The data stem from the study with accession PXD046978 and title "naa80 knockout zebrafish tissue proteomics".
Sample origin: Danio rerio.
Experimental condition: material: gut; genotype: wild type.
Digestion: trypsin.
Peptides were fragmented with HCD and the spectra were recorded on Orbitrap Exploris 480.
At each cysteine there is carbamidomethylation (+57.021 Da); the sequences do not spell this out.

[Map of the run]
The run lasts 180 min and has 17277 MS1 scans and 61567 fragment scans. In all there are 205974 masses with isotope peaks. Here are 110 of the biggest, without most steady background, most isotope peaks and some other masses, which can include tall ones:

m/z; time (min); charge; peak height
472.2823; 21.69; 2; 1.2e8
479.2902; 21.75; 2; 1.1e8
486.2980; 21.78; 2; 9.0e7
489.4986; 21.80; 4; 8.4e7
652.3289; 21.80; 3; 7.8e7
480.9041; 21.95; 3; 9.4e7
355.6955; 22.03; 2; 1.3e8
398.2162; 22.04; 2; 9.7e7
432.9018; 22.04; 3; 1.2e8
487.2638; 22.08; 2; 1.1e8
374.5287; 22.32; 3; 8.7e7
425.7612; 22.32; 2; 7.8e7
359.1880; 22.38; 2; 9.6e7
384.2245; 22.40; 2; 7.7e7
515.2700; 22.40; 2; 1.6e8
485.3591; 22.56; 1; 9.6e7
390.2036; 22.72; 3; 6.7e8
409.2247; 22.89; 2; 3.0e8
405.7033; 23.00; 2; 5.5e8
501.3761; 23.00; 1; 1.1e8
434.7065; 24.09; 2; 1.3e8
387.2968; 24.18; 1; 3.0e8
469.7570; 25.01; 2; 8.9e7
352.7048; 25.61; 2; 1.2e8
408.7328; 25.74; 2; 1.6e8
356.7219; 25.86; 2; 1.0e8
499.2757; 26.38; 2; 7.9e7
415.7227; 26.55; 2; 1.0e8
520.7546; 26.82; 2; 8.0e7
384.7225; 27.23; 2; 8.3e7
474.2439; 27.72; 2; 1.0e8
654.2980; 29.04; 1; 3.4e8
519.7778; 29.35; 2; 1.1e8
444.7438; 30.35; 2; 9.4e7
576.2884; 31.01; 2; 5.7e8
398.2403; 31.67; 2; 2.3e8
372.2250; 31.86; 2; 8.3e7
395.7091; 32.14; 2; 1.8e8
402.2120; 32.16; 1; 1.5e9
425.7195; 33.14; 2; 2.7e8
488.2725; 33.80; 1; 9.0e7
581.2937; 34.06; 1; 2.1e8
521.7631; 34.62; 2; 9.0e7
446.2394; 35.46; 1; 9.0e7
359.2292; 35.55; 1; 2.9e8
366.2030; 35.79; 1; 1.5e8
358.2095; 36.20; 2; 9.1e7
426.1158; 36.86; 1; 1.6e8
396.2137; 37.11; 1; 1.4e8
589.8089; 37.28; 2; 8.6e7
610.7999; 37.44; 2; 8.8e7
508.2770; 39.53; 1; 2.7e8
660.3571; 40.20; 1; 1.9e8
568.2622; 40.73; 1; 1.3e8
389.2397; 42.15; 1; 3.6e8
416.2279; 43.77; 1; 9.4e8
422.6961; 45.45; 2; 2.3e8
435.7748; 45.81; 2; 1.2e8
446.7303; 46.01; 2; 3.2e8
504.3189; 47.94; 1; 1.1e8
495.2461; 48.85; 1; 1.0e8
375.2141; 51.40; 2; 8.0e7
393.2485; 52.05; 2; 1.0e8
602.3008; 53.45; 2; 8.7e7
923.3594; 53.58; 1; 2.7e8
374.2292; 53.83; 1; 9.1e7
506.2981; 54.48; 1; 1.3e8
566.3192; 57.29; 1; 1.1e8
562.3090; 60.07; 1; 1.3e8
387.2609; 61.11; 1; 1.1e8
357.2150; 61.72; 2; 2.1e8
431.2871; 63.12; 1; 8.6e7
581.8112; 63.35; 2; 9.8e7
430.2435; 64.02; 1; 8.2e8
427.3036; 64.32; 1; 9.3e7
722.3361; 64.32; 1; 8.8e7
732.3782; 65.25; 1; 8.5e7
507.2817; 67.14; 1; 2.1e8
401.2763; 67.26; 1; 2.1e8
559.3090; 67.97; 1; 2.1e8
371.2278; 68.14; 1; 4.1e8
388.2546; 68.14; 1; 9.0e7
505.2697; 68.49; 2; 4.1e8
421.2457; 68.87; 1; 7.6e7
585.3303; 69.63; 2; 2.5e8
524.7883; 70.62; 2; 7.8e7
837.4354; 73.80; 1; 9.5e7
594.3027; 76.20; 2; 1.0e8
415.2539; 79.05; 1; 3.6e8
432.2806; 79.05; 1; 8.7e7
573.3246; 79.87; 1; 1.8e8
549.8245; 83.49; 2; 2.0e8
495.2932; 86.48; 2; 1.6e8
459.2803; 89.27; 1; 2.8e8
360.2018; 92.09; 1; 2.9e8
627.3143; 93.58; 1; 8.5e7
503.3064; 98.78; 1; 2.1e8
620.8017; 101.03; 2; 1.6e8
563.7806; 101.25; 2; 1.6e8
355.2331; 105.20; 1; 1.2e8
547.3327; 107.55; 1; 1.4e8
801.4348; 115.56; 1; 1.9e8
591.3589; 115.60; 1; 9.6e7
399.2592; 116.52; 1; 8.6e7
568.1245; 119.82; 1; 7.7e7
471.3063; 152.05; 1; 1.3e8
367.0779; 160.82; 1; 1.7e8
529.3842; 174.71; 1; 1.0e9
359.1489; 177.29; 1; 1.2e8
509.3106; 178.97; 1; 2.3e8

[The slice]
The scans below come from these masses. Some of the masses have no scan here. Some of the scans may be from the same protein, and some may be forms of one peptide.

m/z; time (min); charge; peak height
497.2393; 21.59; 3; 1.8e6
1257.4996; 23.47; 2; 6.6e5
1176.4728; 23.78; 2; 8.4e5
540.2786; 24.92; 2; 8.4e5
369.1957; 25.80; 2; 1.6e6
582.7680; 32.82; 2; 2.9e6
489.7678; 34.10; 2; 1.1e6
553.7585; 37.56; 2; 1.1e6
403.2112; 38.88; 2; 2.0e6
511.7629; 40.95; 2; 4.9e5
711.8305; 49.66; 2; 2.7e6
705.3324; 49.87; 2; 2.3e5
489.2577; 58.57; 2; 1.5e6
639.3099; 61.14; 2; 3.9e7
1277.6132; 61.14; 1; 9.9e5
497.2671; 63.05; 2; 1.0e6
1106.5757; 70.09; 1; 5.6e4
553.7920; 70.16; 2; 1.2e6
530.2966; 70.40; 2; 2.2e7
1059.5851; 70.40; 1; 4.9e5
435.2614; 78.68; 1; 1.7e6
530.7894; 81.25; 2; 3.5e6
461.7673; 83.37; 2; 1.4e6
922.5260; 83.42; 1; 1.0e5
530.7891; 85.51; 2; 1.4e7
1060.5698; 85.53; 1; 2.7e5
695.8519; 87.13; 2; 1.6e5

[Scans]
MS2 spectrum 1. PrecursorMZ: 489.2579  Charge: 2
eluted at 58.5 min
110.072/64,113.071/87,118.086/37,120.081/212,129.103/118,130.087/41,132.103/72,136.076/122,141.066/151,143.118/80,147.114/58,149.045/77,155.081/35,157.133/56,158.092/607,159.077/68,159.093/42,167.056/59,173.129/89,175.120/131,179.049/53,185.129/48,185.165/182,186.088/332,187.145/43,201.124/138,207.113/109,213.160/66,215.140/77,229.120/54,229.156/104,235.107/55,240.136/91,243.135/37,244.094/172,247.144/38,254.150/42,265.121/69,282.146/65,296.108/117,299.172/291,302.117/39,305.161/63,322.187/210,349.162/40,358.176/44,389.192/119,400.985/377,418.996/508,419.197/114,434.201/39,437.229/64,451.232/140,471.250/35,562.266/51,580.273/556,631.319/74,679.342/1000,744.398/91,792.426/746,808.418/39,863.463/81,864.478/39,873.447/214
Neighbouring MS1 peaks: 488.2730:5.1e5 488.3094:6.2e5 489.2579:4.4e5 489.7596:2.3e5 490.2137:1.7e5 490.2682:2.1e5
Fragment ions: 120.081 (F immonium); 157.133 (internal-AL-CO); 158.092 (a2); 175.120 (y1); 185.129 (internal-AL); 185.165 (internal-LV-CO); 186.088 (b2); 201.124 (internal-VE-CO); 213.160 (internal-LV); 229.120 (internal-VE); 282.146 (b3-NH3); 299.172 (b3); 305.161 (y2-NH3); 322.187 (y2); 434.201 (y3-NH3); 451.232 (y3); 562.266 (y4-H2O); 580.273 (y4); 679.342 (y5); 792.426 (y6); 863.463 (y7)
Best hit: NALVEEFR (secure, 99%)
Source protein: Protein disulfide-isomerase A2 isoform X1 (pdia2, A0AC58HIL2)

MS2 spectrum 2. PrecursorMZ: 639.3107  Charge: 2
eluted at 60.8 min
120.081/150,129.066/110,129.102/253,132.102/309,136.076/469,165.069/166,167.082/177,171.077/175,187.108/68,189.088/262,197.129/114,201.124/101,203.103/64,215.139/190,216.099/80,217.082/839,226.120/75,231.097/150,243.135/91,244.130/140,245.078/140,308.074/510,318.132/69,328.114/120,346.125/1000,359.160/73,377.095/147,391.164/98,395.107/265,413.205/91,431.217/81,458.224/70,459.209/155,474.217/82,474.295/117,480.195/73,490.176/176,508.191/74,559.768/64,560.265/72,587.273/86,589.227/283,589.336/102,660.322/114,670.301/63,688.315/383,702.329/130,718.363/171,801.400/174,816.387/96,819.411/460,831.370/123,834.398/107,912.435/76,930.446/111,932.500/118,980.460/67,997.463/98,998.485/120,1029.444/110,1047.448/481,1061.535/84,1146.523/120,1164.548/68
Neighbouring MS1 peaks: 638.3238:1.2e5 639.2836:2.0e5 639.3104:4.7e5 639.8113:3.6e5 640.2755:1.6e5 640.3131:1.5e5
Fragment ions: 132.102 (y1); 189.088 (a2); 197.129 (internal-IT-H2O); 203.103 (internal-TE-CO); 215.139 (internal-IT); 217.082 (b2); 231.097 (internal-TE); 243.135 (internal-EI); 244.130 (internal-DK); 245.078 (internal-DE); 318.132 (a3); 328.114 (b3-H2O); 346.125 (b3); 359.160 (internal-DKD); 431.217 (a4); 458.224 (internal-DKDV); 459.209 (b4); 474.217 (internal-TEDK); 474.295 (y4); 718.363 (y6); 801.400 (y7-H2O); 819.411 (y7); 932.500 (y8); 1029.444 (b9-H2O); 1047.448 (b9); 1061.535 (y9); 1146.523 (b10)
Best hit: TDEITEDKDVL (secure, 99%)
Source protein: Protein disulfide-isomerase A2 isoform X1 (pdia2, A0AC58HIL2)

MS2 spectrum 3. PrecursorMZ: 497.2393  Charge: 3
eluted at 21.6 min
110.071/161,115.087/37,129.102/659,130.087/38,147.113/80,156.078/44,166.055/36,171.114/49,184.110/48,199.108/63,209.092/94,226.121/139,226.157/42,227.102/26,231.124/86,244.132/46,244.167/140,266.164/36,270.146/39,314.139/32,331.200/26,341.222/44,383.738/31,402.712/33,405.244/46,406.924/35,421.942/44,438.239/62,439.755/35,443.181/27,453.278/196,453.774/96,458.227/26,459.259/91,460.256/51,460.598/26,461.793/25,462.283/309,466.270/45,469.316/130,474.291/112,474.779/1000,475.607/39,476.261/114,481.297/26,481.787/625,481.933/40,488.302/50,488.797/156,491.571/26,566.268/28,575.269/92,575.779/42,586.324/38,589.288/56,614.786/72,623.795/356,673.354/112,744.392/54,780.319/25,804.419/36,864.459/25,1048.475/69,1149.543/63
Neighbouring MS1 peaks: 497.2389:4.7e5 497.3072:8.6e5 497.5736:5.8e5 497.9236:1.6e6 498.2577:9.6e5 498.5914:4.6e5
Fragment ions: 129.102 (y1-H2O); 130.087 (y1-NH3); 147.113 (y1); 226.121 (b2-H2O); 226.157 (y2-H2O); 227.102 (b2-NH3); 244.132 (b2); 244.167 (y2); 314.139 (internal-PTD); 331.200 (y3); 402.712 (y7²⁺); 443.181 (internal-PTDE); 458.227 (y8-H2O²⁺); 491.571 (precursor-NH3³⁺); 566.268 (y10-H2O²⁺); 575.269 (y10²⁺); 589.288 (y5); 614.786 (y11-H2O²⁺); 623.795 (y11²⁺); 804.419 (y7); 1048.475 (y9); 1149.543 (y10)
Best hit: DKPTDESKEESPK (secure, 99%)
Source protein: Protein disulfide-isomerase A2 isoform X1 (pdia2, A0AC58HIL2)

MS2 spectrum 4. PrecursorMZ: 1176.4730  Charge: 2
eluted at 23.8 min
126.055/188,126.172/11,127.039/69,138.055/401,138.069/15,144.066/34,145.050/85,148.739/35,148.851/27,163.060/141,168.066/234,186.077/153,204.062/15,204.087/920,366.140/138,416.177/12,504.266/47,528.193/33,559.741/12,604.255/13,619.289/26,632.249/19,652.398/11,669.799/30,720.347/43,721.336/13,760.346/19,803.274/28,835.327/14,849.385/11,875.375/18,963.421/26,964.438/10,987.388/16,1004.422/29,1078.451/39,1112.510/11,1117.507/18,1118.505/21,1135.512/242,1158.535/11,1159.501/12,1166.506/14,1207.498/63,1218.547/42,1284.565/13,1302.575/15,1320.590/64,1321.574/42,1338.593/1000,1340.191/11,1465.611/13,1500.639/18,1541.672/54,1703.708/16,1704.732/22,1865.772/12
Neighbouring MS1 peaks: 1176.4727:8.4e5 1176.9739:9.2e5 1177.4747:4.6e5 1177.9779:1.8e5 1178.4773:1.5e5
Fragment ions: 138.055 (ox HexNAc fragment); 144.066 (ox HexNAc fragment); 168.066 (ox HexNAc-2H2O); 186.077 (ox HexNAc-H2O); 204.087 (ox HexNAc); 366.140 (ox HexHexNAc); 416.177 (b4); 504.266 (y4); 528.193 (ox Hex2HexNAc); 604.255 (a6); 619.289 (y5); 632.249 (b6); 669.799 (Y1²⁺); 720.347 (y6); 760.346 (b7); 849.385 (y7); 875.375 (b8); 963.421 (y8); 987.388 (b9-NH3); 1004.422 (b9); 1135.512 (Y0); 1338.593 (Y1); 1541.672 (Y2); 1703.708 (Y3); 1865.772 (Y4)
Best hit: ATN[Glycan:HexNAc2Hex5]ETDKDEL (probable, 90%)
Source protein: Protein disulfide-isomerase A2 isoform X1 (pdia2, A0AC58HIL2)

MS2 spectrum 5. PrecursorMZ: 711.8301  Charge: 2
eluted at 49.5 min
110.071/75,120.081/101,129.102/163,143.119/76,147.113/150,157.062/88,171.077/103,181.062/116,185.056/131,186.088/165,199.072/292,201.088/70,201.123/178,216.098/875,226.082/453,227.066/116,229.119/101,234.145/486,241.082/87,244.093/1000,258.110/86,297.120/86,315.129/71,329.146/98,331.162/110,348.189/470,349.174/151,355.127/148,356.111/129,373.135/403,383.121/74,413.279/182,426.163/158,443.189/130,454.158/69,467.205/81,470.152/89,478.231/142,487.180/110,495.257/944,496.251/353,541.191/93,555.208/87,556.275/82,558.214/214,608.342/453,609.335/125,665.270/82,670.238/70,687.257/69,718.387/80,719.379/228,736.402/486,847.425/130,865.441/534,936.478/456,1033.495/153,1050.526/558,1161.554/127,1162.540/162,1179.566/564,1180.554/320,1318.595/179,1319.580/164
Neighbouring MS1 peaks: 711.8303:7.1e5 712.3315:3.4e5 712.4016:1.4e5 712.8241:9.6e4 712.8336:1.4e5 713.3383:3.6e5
Fragment ions: 120.081 (F immonium); 129.102 (y1-H2O); 147.113 (y1); 186.088 (internal-NA); 201.088 (internal-AE); 216.098 (a2); 226.082 (b2-H2O); 227.066 (b2-NH3); 234.145 (y2); 244.093 (b2); 258.110 (internal-EQ); 297.120 (internal-ENA-H2O); 315.129 (internal-ENA); 329.146 (internal-AEQ); 331.162 (y3-NH3); 348.189 (y3); 355.127 (b3-H2O); 356.111 (b3-NH3); 373.135 (b3); 443.189 (internal-NAEQ); 470.152 (b4-NH3); 478.231 (y4-NH3); 487.180 (b4); 495.257 (y4); 541.191 (b5-NH3); 558.214 (b5); 608.342 (y5); 670.238 (b6-NH3); 687.257 (b6); 718.387 (y6-H2O); 719.379 (y6-NH3); 736.402 (y6); 847.425 (y7-H2O); 865.441 (y7); 936.478 (y8); 1033.495 (y9-NH3); 1050.526 (y9); 1161.554 (y10-H2O); 1162.540 (y10-NH3); 1179.566 (y10)
Best hit: NEENAEQIFNSK (secure, 99%)
Source protein: Protein disulfide-isomerase A2 isoform X1 (pdia2, A0AC58HIL2)

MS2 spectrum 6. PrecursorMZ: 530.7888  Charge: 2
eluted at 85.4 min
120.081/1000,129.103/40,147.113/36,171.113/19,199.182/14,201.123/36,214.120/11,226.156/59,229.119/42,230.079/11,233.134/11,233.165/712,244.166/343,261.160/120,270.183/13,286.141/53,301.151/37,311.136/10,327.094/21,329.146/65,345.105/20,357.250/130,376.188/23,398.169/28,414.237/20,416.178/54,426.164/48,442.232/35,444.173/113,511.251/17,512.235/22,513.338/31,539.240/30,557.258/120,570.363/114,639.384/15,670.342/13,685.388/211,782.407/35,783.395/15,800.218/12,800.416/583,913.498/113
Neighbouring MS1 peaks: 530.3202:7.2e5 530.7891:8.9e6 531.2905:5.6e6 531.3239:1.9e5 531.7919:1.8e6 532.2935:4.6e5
Fragment ions: 120.081 (F immonium); 129.103 (y1-H2O); 147.113 (y1); 201.123 (internal-LD-CO); 214.120 (internal-GGV); 226.156 (y2-H2O); 229.119 (internal-LD); 230.079 (internal-N[Deamidated]GG); 233.165 (a2); 244.166 (y2); 261.160 (b2); 270.183 (internal-GVL); 329.146 (internal-N[Deamidated]GGV); 345.105 (internal-DN[Deamidated]GG); 357.250 (y3); 376.188 (b3); 513.338 (y5); 570.363 (y6); 685.388 (y7); 782.407 (y8-H2O); 783.395 (y8-NH3); 800.416 (y8); 913.498 (y9)
Best hit: FLDN[Deamidated]GGVLPK (secure, 99%)
Source protein: Protein disulfide-isomerase A2 isoform X1 (pdia2, A0AC58HIL2)

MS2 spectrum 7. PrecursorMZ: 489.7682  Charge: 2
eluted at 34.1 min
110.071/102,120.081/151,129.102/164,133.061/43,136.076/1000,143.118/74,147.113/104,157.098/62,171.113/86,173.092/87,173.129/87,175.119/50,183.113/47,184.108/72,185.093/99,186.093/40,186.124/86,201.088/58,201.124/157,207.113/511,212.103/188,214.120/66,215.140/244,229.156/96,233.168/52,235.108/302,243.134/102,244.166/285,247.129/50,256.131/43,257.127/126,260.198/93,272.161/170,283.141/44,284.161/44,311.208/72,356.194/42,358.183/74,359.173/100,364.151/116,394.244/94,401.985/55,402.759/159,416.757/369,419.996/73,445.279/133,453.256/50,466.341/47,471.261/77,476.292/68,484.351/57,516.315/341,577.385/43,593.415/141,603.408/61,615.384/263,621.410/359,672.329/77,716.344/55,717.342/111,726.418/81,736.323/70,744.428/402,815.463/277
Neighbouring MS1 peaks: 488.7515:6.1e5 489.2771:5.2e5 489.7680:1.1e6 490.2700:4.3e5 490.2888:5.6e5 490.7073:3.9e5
Fragment ions: 129.102 (y1-H2O); 136.076 (Y immonium); 143.118 (internal-VA-CO); 147.113 (y1); 171.113 (internal-VA); 173.092 (internal-AE-CO); 201.088 (internal-AE); 207.113 (a2); 235.108 (b2); 257.127 (internal-AGQ); 260.198 (y2); 356.194 (internal-VAGQ); 364.151 (b3); 445.279 (y4); 516.315 (y5); 615.384 (y6); 726.418 (y7-H2O); 744.428 (y7); 815.463 (y8)
Best hit: YAEVAGQLK (secure, 99%)
Source protein: Protein disulfide-isomerase A2 isoform X1 (pdia2, A0AC58HIL2)

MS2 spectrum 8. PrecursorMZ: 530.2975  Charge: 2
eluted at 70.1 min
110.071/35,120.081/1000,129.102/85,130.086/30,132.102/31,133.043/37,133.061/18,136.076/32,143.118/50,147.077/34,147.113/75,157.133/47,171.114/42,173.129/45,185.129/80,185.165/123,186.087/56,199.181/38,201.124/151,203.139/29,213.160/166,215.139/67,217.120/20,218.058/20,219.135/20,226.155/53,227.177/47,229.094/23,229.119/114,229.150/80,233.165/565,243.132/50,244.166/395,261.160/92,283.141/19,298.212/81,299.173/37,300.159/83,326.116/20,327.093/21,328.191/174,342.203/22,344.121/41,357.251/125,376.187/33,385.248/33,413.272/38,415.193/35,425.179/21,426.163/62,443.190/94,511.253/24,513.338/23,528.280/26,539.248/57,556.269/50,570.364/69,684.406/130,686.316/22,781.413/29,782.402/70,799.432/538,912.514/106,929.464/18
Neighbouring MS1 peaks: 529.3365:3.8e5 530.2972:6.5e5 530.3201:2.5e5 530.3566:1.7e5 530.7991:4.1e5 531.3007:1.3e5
Against scan 6, this peptide measures about 0.98 Da lighter. The peaks in common include that scan's b2, b3, y1, y2, y3, y5 and y6. Shifted by that mass: scan 6's y7 to 684.406, y8 to 799.432, y9 to 912.514.
Fragment ions: 120.081 (F immonium); 129.102 (y1-H2O); 130.086 (y1-NH3); 147.113 (y1); 185.165 (internal-VL-CO); 201.124 (internal-LD-CO); 213.160 (internal-VL); 226.155 (y2-H2O); 229.094 (internal-NGG); 229.119 (internal-LD); 233.165 (a2); 244.166 (y2); 261.160 (b2); 344.121 (internal-DNGG); 357.251 (y3); 376.187 (b3); 513.338 (y5); 570.364 (y6); 684.406 (y7); 686.316 (b7-NH3); 781.413 (y8-H2O); 782.402 (y8-NH3); 799.432 (y8); 912.514 (y9)
Best hit: FLDNGGVLPK (secure, 99%)
Source protein: Protein disulfide-isomerase A2 isoform X1 (pdia2, A0AC58HIL2)

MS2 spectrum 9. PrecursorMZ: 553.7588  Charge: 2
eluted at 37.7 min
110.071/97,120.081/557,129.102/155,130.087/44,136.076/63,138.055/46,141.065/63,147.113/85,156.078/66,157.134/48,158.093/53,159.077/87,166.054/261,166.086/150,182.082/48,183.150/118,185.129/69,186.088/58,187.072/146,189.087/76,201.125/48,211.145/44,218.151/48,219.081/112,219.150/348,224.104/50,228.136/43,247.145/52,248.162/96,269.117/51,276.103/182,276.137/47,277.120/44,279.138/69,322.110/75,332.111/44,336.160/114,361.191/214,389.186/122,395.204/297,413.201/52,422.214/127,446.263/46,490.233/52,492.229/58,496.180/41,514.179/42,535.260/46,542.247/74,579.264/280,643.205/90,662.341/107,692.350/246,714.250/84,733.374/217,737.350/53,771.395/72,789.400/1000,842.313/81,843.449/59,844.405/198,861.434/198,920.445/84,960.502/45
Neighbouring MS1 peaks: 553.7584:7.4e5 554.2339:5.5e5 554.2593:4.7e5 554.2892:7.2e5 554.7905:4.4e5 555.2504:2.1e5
Fragment ions: 129.102 (y1-H2O); 130.087 (y1-NH3); 147.113 (y1); 159.077 (a2); 187.072 (b2); 248.162 (y2); 332.111 (internal-SDE); 395.204 (y7²⁺); 413.201 (internal-PLSD); 492.229 (y4); 542.247 (internal-PLSDE); 579.264 (y5); 692.350 (y6); 771.395 (y7-H2O); 789.400 (y7); 920.445 (y8)
Best hit: ADMPLSDETK (probable, 95%)
Source protein: Protein disulfide-isomerase A2 isoform X1 (pdia2, A0AC58HIL2)
Another precursor seems to contribute: FVQASEDLAK (2+, m/z 554.29): 218.151 (y2); 247.145 (b2); 446.263 (y4); 662.341 (y6); 733.374 (y7); 861.434 (y8); 960.502 (y9)

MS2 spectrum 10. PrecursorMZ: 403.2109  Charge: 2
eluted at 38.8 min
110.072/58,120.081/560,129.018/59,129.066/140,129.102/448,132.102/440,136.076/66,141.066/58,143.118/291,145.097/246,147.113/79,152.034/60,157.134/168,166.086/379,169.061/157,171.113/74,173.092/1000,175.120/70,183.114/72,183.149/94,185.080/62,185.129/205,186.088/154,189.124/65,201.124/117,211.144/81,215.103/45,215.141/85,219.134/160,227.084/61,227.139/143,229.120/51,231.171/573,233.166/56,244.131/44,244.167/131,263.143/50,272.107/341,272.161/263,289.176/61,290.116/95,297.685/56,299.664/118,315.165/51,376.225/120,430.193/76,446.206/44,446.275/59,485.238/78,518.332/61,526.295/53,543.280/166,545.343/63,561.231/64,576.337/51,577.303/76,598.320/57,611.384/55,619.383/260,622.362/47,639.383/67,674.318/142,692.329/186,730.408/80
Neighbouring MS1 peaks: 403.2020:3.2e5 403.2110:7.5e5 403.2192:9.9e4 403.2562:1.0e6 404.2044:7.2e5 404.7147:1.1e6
Fragment ions: -
Best hit: unassigned

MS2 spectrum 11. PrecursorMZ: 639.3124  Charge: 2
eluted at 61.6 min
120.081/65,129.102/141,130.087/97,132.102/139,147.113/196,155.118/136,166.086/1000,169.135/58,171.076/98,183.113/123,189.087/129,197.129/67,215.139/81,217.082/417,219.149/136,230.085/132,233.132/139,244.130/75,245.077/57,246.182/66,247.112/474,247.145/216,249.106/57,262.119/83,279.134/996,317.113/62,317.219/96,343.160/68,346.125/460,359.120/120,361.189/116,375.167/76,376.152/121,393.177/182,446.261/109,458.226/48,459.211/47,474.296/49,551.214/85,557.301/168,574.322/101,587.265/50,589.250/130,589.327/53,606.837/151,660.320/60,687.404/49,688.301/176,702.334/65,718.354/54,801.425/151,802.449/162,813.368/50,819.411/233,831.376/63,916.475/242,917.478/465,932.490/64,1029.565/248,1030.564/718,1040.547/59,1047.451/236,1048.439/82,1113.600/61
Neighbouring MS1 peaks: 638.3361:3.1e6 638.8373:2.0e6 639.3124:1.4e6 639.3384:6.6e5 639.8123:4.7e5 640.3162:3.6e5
The same precursor as scan 2. The peaks in common include scan 2's b3, b4, b9, y1, y4, y6, y7 and y8.
Fragment ions: 132.102 (y1); 189.087 (a2); 217.082 (b2); 346.125 (b3); 459.211 (b4); 474.296 (y4); 589.327 (y5); 718.354 (y6); 819.411 (y7); 932.490 (y8); 1047.451 (b9)
Best hit: TDEITEDKDVL (secure, 99%)
Source protein: Protein disulfide-isomerase A2 isoform X1 (pdia2, A0AC58HIL2)

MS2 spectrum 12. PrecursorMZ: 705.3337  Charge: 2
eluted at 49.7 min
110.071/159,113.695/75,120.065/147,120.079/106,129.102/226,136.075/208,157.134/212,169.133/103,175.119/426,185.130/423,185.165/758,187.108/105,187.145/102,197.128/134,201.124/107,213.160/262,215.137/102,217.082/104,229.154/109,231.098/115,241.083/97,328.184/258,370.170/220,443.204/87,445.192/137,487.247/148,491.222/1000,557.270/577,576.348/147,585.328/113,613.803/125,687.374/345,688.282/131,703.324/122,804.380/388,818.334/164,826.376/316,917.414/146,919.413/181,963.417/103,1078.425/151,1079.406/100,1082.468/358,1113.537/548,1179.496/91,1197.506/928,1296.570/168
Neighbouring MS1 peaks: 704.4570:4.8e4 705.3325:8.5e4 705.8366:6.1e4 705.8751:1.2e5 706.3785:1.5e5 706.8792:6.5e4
Fragment ions: 120.065 (y1); 136.075 (Y immonium); 185.165 (a2); 213.160 (b2); 231.098 (y2-H2O); 328.184 (b3); 804.380 (y7); 919.413 (y8); 1082.468 (y9); 1179.496 (y10-H2O); 1197.506 (y10); 1296.570 (y11)
Best hit: IVDYDGNRDLET (secure, 98%)
Source protein: Protein disulfide-isomerase A2 isoform X1 (pdia2, A0AC58HIL2)

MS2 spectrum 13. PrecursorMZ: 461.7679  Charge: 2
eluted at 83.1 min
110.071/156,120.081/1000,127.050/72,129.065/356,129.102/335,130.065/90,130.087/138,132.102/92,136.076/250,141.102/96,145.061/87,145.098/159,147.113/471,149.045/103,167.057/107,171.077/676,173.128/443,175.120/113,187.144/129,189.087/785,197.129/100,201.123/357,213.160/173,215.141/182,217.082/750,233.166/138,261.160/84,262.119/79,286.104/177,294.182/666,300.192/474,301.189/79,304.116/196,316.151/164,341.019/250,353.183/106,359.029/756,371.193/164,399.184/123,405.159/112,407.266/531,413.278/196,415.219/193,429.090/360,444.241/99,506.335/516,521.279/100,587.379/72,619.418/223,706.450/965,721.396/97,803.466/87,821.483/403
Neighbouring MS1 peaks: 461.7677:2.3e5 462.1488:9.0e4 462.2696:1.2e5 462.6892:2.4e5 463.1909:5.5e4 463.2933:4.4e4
Fragment ions: 120.081 (F immonium); 129.102 (y1-H2O); 130.087 (y1-NH3); 147.113 (y1); 173.128 (internal-SL-CO); 189.087 (a2); 201.123 (internal-SL); 213.160 (internal-LV); 217.082 (b2); 233.166 (internal-LF-CO); 261.160 (internal-LF); 286.104 (b3-H2O); 294.182 (y2); 300.192 (internal-SLV); 304.116 (b3); 316.151 (internal-DSL); 399.184 (b4-H2O); 407.266 (y3); 413.278 (internal-SLVL); 415.219 (internal-DSLV); 506.335 (y4); 619.418 (y5); 706.450 (y6); 803.466 (y7-H2O); 821.483 (y7)
Best hit: TDSLVLFK (secure, 99%)
Source protein: Protein disulfide-isomerase A2 isoform X1 (pdia2, A0AC58HIL2)

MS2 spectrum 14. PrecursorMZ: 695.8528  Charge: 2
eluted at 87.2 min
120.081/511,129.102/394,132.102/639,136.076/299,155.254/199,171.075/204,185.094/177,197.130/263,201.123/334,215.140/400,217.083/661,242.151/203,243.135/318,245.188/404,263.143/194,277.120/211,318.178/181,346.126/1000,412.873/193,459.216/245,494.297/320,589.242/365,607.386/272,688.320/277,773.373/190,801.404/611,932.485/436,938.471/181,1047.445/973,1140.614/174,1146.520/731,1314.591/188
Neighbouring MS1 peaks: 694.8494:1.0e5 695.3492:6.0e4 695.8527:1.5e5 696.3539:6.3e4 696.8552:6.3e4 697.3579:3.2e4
Compared with scan 11, this peptide measures about 113.08 Da heavier. Shared peaks include that scan's b2, b3, b4, b9 and y1. Shifted by that mass: scan 11's y7 to 932.485 (y8 here).
Fragment ions: 132.102 (y1); 197.130 (internal-IT-H2O); 215.140 (internal-IT); 217.083 (b2); 243.135 (internal-EI); 245.188 (y2); 346.126 (b3); 459.216 (b4); 932.485 (y8); 1047.445 (b9); 1146.520 (b10)
Best hit: TDEITEDKDVLI (secure, 99%)
Source protein: Protein disulfide-isomerase A2 isoform X1 (pdia2, A0AC58HIL2)

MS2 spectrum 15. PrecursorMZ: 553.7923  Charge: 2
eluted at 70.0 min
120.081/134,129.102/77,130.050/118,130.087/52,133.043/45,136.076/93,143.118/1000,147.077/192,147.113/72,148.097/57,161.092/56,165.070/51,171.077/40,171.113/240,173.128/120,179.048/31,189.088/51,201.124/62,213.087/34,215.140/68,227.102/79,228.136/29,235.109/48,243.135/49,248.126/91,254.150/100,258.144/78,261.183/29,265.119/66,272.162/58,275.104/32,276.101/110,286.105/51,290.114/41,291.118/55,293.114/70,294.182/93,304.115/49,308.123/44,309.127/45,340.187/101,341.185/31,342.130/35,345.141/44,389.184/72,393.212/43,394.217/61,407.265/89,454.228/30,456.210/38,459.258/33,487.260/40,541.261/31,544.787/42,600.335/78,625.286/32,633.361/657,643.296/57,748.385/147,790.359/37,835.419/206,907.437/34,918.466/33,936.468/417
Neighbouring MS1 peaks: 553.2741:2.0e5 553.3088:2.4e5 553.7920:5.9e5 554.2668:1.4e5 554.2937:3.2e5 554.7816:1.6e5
Fragment ions: 120.081 (F immonium); 129.102 (y1-H2O); 130.087 (y1-NH3); 143.118 (a2); 147.113 (y1); 161.092 (internal-TS-CO); 171.077 (internal-TS-H2O); 171.113 (b2); 189.088 (internal-TS); 213.087 (internal-DP); 215.140 (internal-IT); 227.102 (internal-PE); 243.135 (internal-EL); 254.150 (b3-H2O); 272.162 (b3); 286.105 (internal-TSD-H2O); 294.182 (y2); 304.115 (internal-TSD); 340.187 (internal-PEL); 341.185 (b4-H2O); 342.130 (internal-DPE); 407.265 (y3); 456.210 (b5-H2O); 544.787 (precursor-H2O²⁺); 633.361 (y5); 748.385 (y6); 835.419 (y7); 918.466 (y8-H2O); 936.468 (y8)
Best hit: GITSDPELFK (secure, 99%)
Source protein: Protein disulfide-isomerase A2 isoform X1 (pdia2, A0AC58HIL2)

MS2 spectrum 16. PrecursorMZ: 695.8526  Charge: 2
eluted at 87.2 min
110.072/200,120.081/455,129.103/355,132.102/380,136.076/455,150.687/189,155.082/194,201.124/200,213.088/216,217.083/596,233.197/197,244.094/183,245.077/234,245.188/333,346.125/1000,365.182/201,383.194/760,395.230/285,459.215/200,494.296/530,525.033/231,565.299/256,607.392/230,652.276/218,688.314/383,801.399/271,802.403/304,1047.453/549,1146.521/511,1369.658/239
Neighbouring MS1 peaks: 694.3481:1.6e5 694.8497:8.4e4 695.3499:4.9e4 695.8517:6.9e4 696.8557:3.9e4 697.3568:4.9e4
The same precursor as scan 14 and at about the same time. The peaks in common include scan 14's b2, b3, b4, b9, b10, y1 and y2.
Fragment ions: 132.102 (y1); 217.083 (b2); 245.188 (y2); 346.125 (b3); 459.215 (b4); 1047.453 (b9); 1146.521 (b10)
Best hit: TDEITEDKDVLI (secure, 99%)
Source protein: Protein disulfide-isomerase A2 isoform X1 (pdia2, A0AC58HIL2)

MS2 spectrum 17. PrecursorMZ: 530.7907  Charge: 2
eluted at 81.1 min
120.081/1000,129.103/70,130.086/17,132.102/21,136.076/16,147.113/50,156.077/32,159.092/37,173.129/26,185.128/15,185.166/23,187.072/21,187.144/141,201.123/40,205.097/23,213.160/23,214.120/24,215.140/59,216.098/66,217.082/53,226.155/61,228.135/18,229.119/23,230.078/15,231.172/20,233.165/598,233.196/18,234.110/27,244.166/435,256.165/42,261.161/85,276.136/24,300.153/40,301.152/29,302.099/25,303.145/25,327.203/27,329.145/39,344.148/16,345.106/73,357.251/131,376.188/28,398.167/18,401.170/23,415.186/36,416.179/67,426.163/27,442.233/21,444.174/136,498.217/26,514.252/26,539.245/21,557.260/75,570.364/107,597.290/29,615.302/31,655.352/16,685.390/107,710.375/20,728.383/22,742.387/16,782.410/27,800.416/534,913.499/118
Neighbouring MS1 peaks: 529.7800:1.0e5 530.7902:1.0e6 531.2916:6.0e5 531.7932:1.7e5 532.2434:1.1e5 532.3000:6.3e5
Same precursor as scan 6, but 4 min earlier. Recurring here: that scan's b3, y1, y2, y3, y6, y7, y8 and y9.
Fragment ions: 120.081 (F immonium); 129.103 (y1-H2O); 130.086 (y1-NH3); 147.113 (y1); 185.166 (internal-VL-CO); 201.123 (internal-LD-CO); 213.160 (internal-VL); 214.120 (internal-GGV); 226.155 (y2-H2O); 229.119 (internal-LD); 230.078 (internal-N[Deamidated]GG); 233.165 (a2); 244.166 (y2); 261.161 (b2); 327.203 (internal-GGVL); 329.145 (internal-N[Deamidated]GGV); 344.148 (internal-LDN[Deamidated]); 345.106 (internal-DN[Deamidated]GG); 357.251 (y3); 376.188 (b3); 401.170 (internal-LDN[Deamidated]G); 570.364 (y6); 685.390 (y7); 782.410 (y8-H2O); 800.416 (y8); 913.499 (y9)
Best hit: FLDN[Deamidated]GGVLPK (secure, 99%)
Source protein: Protein disulfide-isomerase A2 isoform X1 (pdia2, A0AC58HIL2)

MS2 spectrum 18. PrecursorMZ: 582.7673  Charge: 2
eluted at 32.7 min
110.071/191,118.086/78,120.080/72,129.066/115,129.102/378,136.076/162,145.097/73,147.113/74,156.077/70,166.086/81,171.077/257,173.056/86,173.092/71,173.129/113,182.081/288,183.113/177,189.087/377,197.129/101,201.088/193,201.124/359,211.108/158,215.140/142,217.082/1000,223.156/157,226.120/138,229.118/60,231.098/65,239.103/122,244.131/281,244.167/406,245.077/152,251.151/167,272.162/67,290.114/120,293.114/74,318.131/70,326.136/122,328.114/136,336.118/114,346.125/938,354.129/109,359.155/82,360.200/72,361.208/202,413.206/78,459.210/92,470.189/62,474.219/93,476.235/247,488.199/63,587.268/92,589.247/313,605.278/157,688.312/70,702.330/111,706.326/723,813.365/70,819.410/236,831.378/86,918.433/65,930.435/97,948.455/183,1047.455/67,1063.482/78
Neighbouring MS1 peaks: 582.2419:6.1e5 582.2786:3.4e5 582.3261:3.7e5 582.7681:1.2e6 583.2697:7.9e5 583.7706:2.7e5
Relative to scan 2, the neutral mass is about 113.09 Da lighter. Recurring here: that scan's b2, b3, b4 and b9. Moved by the same mass: that scan's y4 to 361.208 (y3 here), y6 to 605.278 (y5 here), y7 to 706.326 (y6 here), y8 to 819.410 (y7 here), y9 to 948.455 (y8 here).
Fragment ions: 118.086 (y1); 189.087 (a2); 197.129 (internal-IT-H2O); 215.140 (internal-IT); 217.082 (b2); 231.098 (internal-TE); 244.131 (internal-DK); 245.077 (internal-DE); 318.131 (a3); 328.114 (b3-H2O); 346.125 (b3); 359.155 (internal-DKD); 361.208 (y3); 459.210 (b4); 474.219 (internal-TEDK); 476.235 (y4); 488.199 (internal-EDKD); 587.268 (y5-H2O); 605.278 (y5); 688.312 (y6-H2O); 706.326 (y6); 819.410 (y7); 930.435 (y8-H2O); 948.455 (y8); 1047.455 (b9); 1063.482 (y9)
Best hit: TDEITEDKDV (secure, 99%)
Source protein: Protein disulfide-isomerase A2 isoform X1 (pdia2, A0AC58HIL2)

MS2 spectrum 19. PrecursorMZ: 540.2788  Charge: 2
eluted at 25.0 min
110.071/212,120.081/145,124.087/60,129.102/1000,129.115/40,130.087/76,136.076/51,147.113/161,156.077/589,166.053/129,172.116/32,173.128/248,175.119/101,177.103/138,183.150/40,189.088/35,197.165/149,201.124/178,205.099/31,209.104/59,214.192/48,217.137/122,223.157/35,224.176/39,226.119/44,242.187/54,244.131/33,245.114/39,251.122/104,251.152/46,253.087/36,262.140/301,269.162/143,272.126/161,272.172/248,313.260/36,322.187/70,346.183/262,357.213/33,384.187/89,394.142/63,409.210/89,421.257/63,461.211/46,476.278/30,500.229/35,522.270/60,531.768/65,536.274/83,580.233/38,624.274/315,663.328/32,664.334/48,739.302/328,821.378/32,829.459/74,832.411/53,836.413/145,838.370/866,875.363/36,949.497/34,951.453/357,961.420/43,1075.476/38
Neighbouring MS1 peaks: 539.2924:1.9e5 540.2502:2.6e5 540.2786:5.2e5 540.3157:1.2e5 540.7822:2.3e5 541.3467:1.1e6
Fragment ions: 129.115 (R immonium); 136.076 (Y immonium); 175.119 (y1); 214.192 (a2); 224.176 (b2-H2O); 242.187 (b2); 313.260 (a3); 346.183 (y3); 461.211 (y4); 531.768 (precursor-NH3²⁺); 624.274 (y5); 739.302 (y6); 838.370 (y7); 951.453 (y8)
Best hit: KIVDYDGNR (secure, 99%)
Source protein: Protein disulfide-isomerase A2 isoform X1 (pdia2, A0AC58HIL2)

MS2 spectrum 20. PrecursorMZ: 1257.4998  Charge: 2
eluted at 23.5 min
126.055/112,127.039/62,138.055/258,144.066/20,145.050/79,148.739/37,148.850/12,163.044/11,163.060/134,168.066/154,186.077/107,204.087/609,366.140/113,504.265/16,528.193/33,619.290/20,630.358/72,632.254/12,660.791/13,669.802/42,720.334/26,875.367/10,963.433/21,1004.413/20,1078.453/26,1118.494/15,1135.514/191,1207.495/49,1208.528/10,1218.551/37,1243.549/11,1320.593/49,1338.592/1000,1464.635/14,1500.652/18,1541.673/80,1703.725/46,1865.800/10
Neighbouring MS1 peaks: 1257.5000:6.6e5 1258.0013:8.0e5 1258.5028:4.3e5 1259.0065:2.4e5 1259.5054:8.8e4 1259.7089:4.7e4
Fragment ions: 138.055 (ox HexNAc fragment); 144.066 (ox HexNAc fragment); 168.066 (ox HexNAc-2H2O); 186.077 (ox HexNAc-H2O); 204.087 (ox HexNAc); 366.140 (ox HexHexNAc); 504.265 (y4); 528.193 (ox Hex2HexNAc); 619.290 (y5); 632.254 (b6); 669.802 (Y1²⁺); 720.334 (y6); 875.367 (b8); 963.433 (y8); 1004.413 (b9); 1135.514 (Y0); 1338.592 (Y1); 1541.673 (Y2); 1703.725 (Y3); 1865.800 (Y4)
Best hit: ATN[Glycan:HexNAc2Hex6]ETDKDEL (probable, 90%)
Source protein: Protein disulfide-isomerase A2 isoform X1 (pdia2, A0AC58HIL2)

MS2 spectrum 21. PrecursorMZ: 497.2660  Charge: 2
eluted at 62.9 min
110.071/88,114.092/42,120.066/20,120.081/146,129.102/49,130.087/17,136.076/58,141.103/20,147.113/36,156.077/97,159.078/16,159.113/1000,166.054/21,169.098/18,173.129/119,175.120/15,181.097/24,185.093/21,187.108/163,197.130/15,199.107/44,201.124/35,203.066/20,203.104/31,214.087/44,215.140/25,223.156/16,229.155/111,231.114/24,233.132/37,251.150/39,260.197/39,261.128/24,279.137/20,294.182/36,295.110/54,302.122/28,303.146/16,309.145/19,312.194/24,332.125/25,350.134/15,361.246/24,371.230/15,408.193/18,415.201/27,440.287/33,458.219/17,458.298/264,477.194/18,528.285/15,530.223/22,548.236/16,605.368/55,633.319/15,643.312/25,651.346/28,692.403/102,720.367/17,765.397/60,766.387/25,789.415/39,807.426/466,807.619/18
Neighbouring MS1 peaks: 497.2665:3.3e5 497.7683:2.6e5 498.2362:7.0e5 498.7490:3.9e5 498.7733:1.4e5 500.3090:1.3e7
Fragment ions: 120.081 (F immonium); 129.102 (y1-H2O); 130.087 (y1-NH3); 147.113 (y1); 159.113 (a2); 169.098 (b2-H2O); 181.097 (internal-PT-H2O); 187.108 (b2); 197.130 (internal-TL-H2O); 199.107 (internal-PT); 203.066 (internal-DS); 215.140 (internal-TL); 260.197 (y2); 294.182 (y5-H2O²⁺); 312.194 (internal-PTL); 332.125 (internal-DSF-H2O); 350.134 (internal-DSF); 361.246 (y3); 440.287 (y4-H2O); 458.298 (y4); 605.368 (y5); 692.403 (y6); 789.415 (y7-H2O); 807.426 (y7)
Best hit: SVDSFPTLK (secure, 99%)
Source protein: Protein disulfide-isomerase A2 isoform X1 (pdia2, A0AC58HIL2)

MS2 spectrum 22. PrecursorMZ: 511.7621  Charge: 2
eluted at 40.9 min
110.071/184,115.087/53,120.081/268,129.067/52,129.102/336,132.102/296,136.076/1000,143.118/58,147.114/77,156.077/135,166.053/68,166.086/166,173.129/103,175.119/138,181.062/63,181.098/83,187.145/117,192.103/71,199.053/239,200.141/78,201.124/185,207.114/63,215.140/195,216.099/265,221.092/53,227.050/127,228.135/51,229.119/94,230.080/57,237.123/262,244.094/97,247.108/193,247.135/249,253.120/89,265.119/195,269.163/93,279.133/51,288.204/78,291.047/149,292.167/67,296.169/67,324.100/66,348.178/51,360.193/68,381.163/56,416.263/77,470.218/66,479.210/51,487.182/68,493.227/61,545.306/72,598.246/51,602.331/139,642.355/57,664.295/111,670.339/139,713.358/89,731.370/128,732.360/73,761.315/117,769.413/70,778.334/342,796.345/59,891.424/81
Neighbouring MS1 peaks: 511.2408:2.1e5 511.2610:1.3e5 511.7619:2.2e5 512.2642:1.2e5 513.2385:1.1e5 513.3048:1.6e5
Fragment ions: 132.102 (y1); 136.076 (Y immonium); 292.167 (b2); 381.163 (b6-NH3²⁺); 487.182 (internal-DQEN); 664.295 (b5); 713.358 (y6-H2O); 731.370 (y6); 761.315 (b6-NH3); 778.334 (b6); 891.424 (b7)
Best hit: YKDQENII (probable, 90%)
Source protein: Protein disulfide-isomerase A2 isoform X1 (pdia2, A0AC58HIL2)

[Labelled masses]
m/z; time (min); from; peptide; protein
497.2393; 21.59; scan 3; DKPTDESKEESPK; pdia2
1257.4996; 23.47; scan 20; ATN[Glycan:HexNAc2Hex6]ETDKDEL; pdia2
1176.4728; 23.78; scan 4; ATN[Glycan:HexNAc2Hex5]ETDKDEL; pdia2
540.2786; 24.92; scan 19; KIVDYDGNR; pdia2
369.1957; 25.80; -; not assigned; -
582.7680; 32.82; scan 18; TDEITEDKDV; pdia2
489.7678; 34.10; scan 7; YAEVAGQLK; pdia2
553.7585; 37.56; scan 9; ADMPLSDETK; pdia2
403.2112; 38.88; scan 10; not assigned; -
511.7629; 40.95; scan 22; YKDQENII; pdia2
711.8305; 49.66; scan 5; NEENAEQIFNSK; pdia2
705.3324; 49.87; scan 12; IVDYDGNRDLET; pdia2
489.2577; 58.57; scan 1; NALVEEFR; pdia2
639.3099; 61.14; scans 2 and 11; TDEITEDKDVL; pdia2
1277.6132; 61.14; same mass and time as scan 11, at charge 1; TDEITEDKDVL; pdia2
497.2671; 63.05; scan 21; SVDSFPTLK; pdia2
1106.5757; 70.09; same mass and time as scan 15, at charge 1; GITSDPELFK; pdia2
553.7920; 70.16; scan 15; GITSDPELFK; pdia2
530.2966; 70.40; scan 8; FLDNGGVLPK; pdia2
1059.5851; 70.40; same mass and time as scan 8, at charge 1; FLDNGGVLPK; pdia2
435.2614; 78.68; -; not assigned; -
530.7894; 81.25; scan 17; FLDN[Deamidated]GGVLPK; pdia2
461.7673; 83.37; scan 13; TDSLVLFK; pdia2
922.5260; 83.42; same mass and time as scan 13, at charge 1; TDSLVLFK; pdia2
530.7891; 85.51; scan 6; FLDN[Deamidated]GGVLPK; pdia2
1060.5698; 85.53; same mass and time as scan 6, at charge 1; FLDN[Deamidated]GGVLPK; pdia2
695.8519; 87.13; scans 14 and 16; TDEITEDKDVLI; pdia2

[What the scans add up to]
- Scans 1, 2, 3, 4, 5, 6, 7, 8, 9, 11, 12, 13, 14, 15, 16, 17, 18, 19, 20, 21 and 22: 16 peptides of Protein disulfide-isomerase A2 isoform X1 (pdia2, A0AC58HIL2). These scans cover residues 49-60, 95-103, 127-135, 217-226, 232-239, 246-255, 277-288, 305-312, 449-456, 488-500, 504-513 and 533-555 of its 555 residues.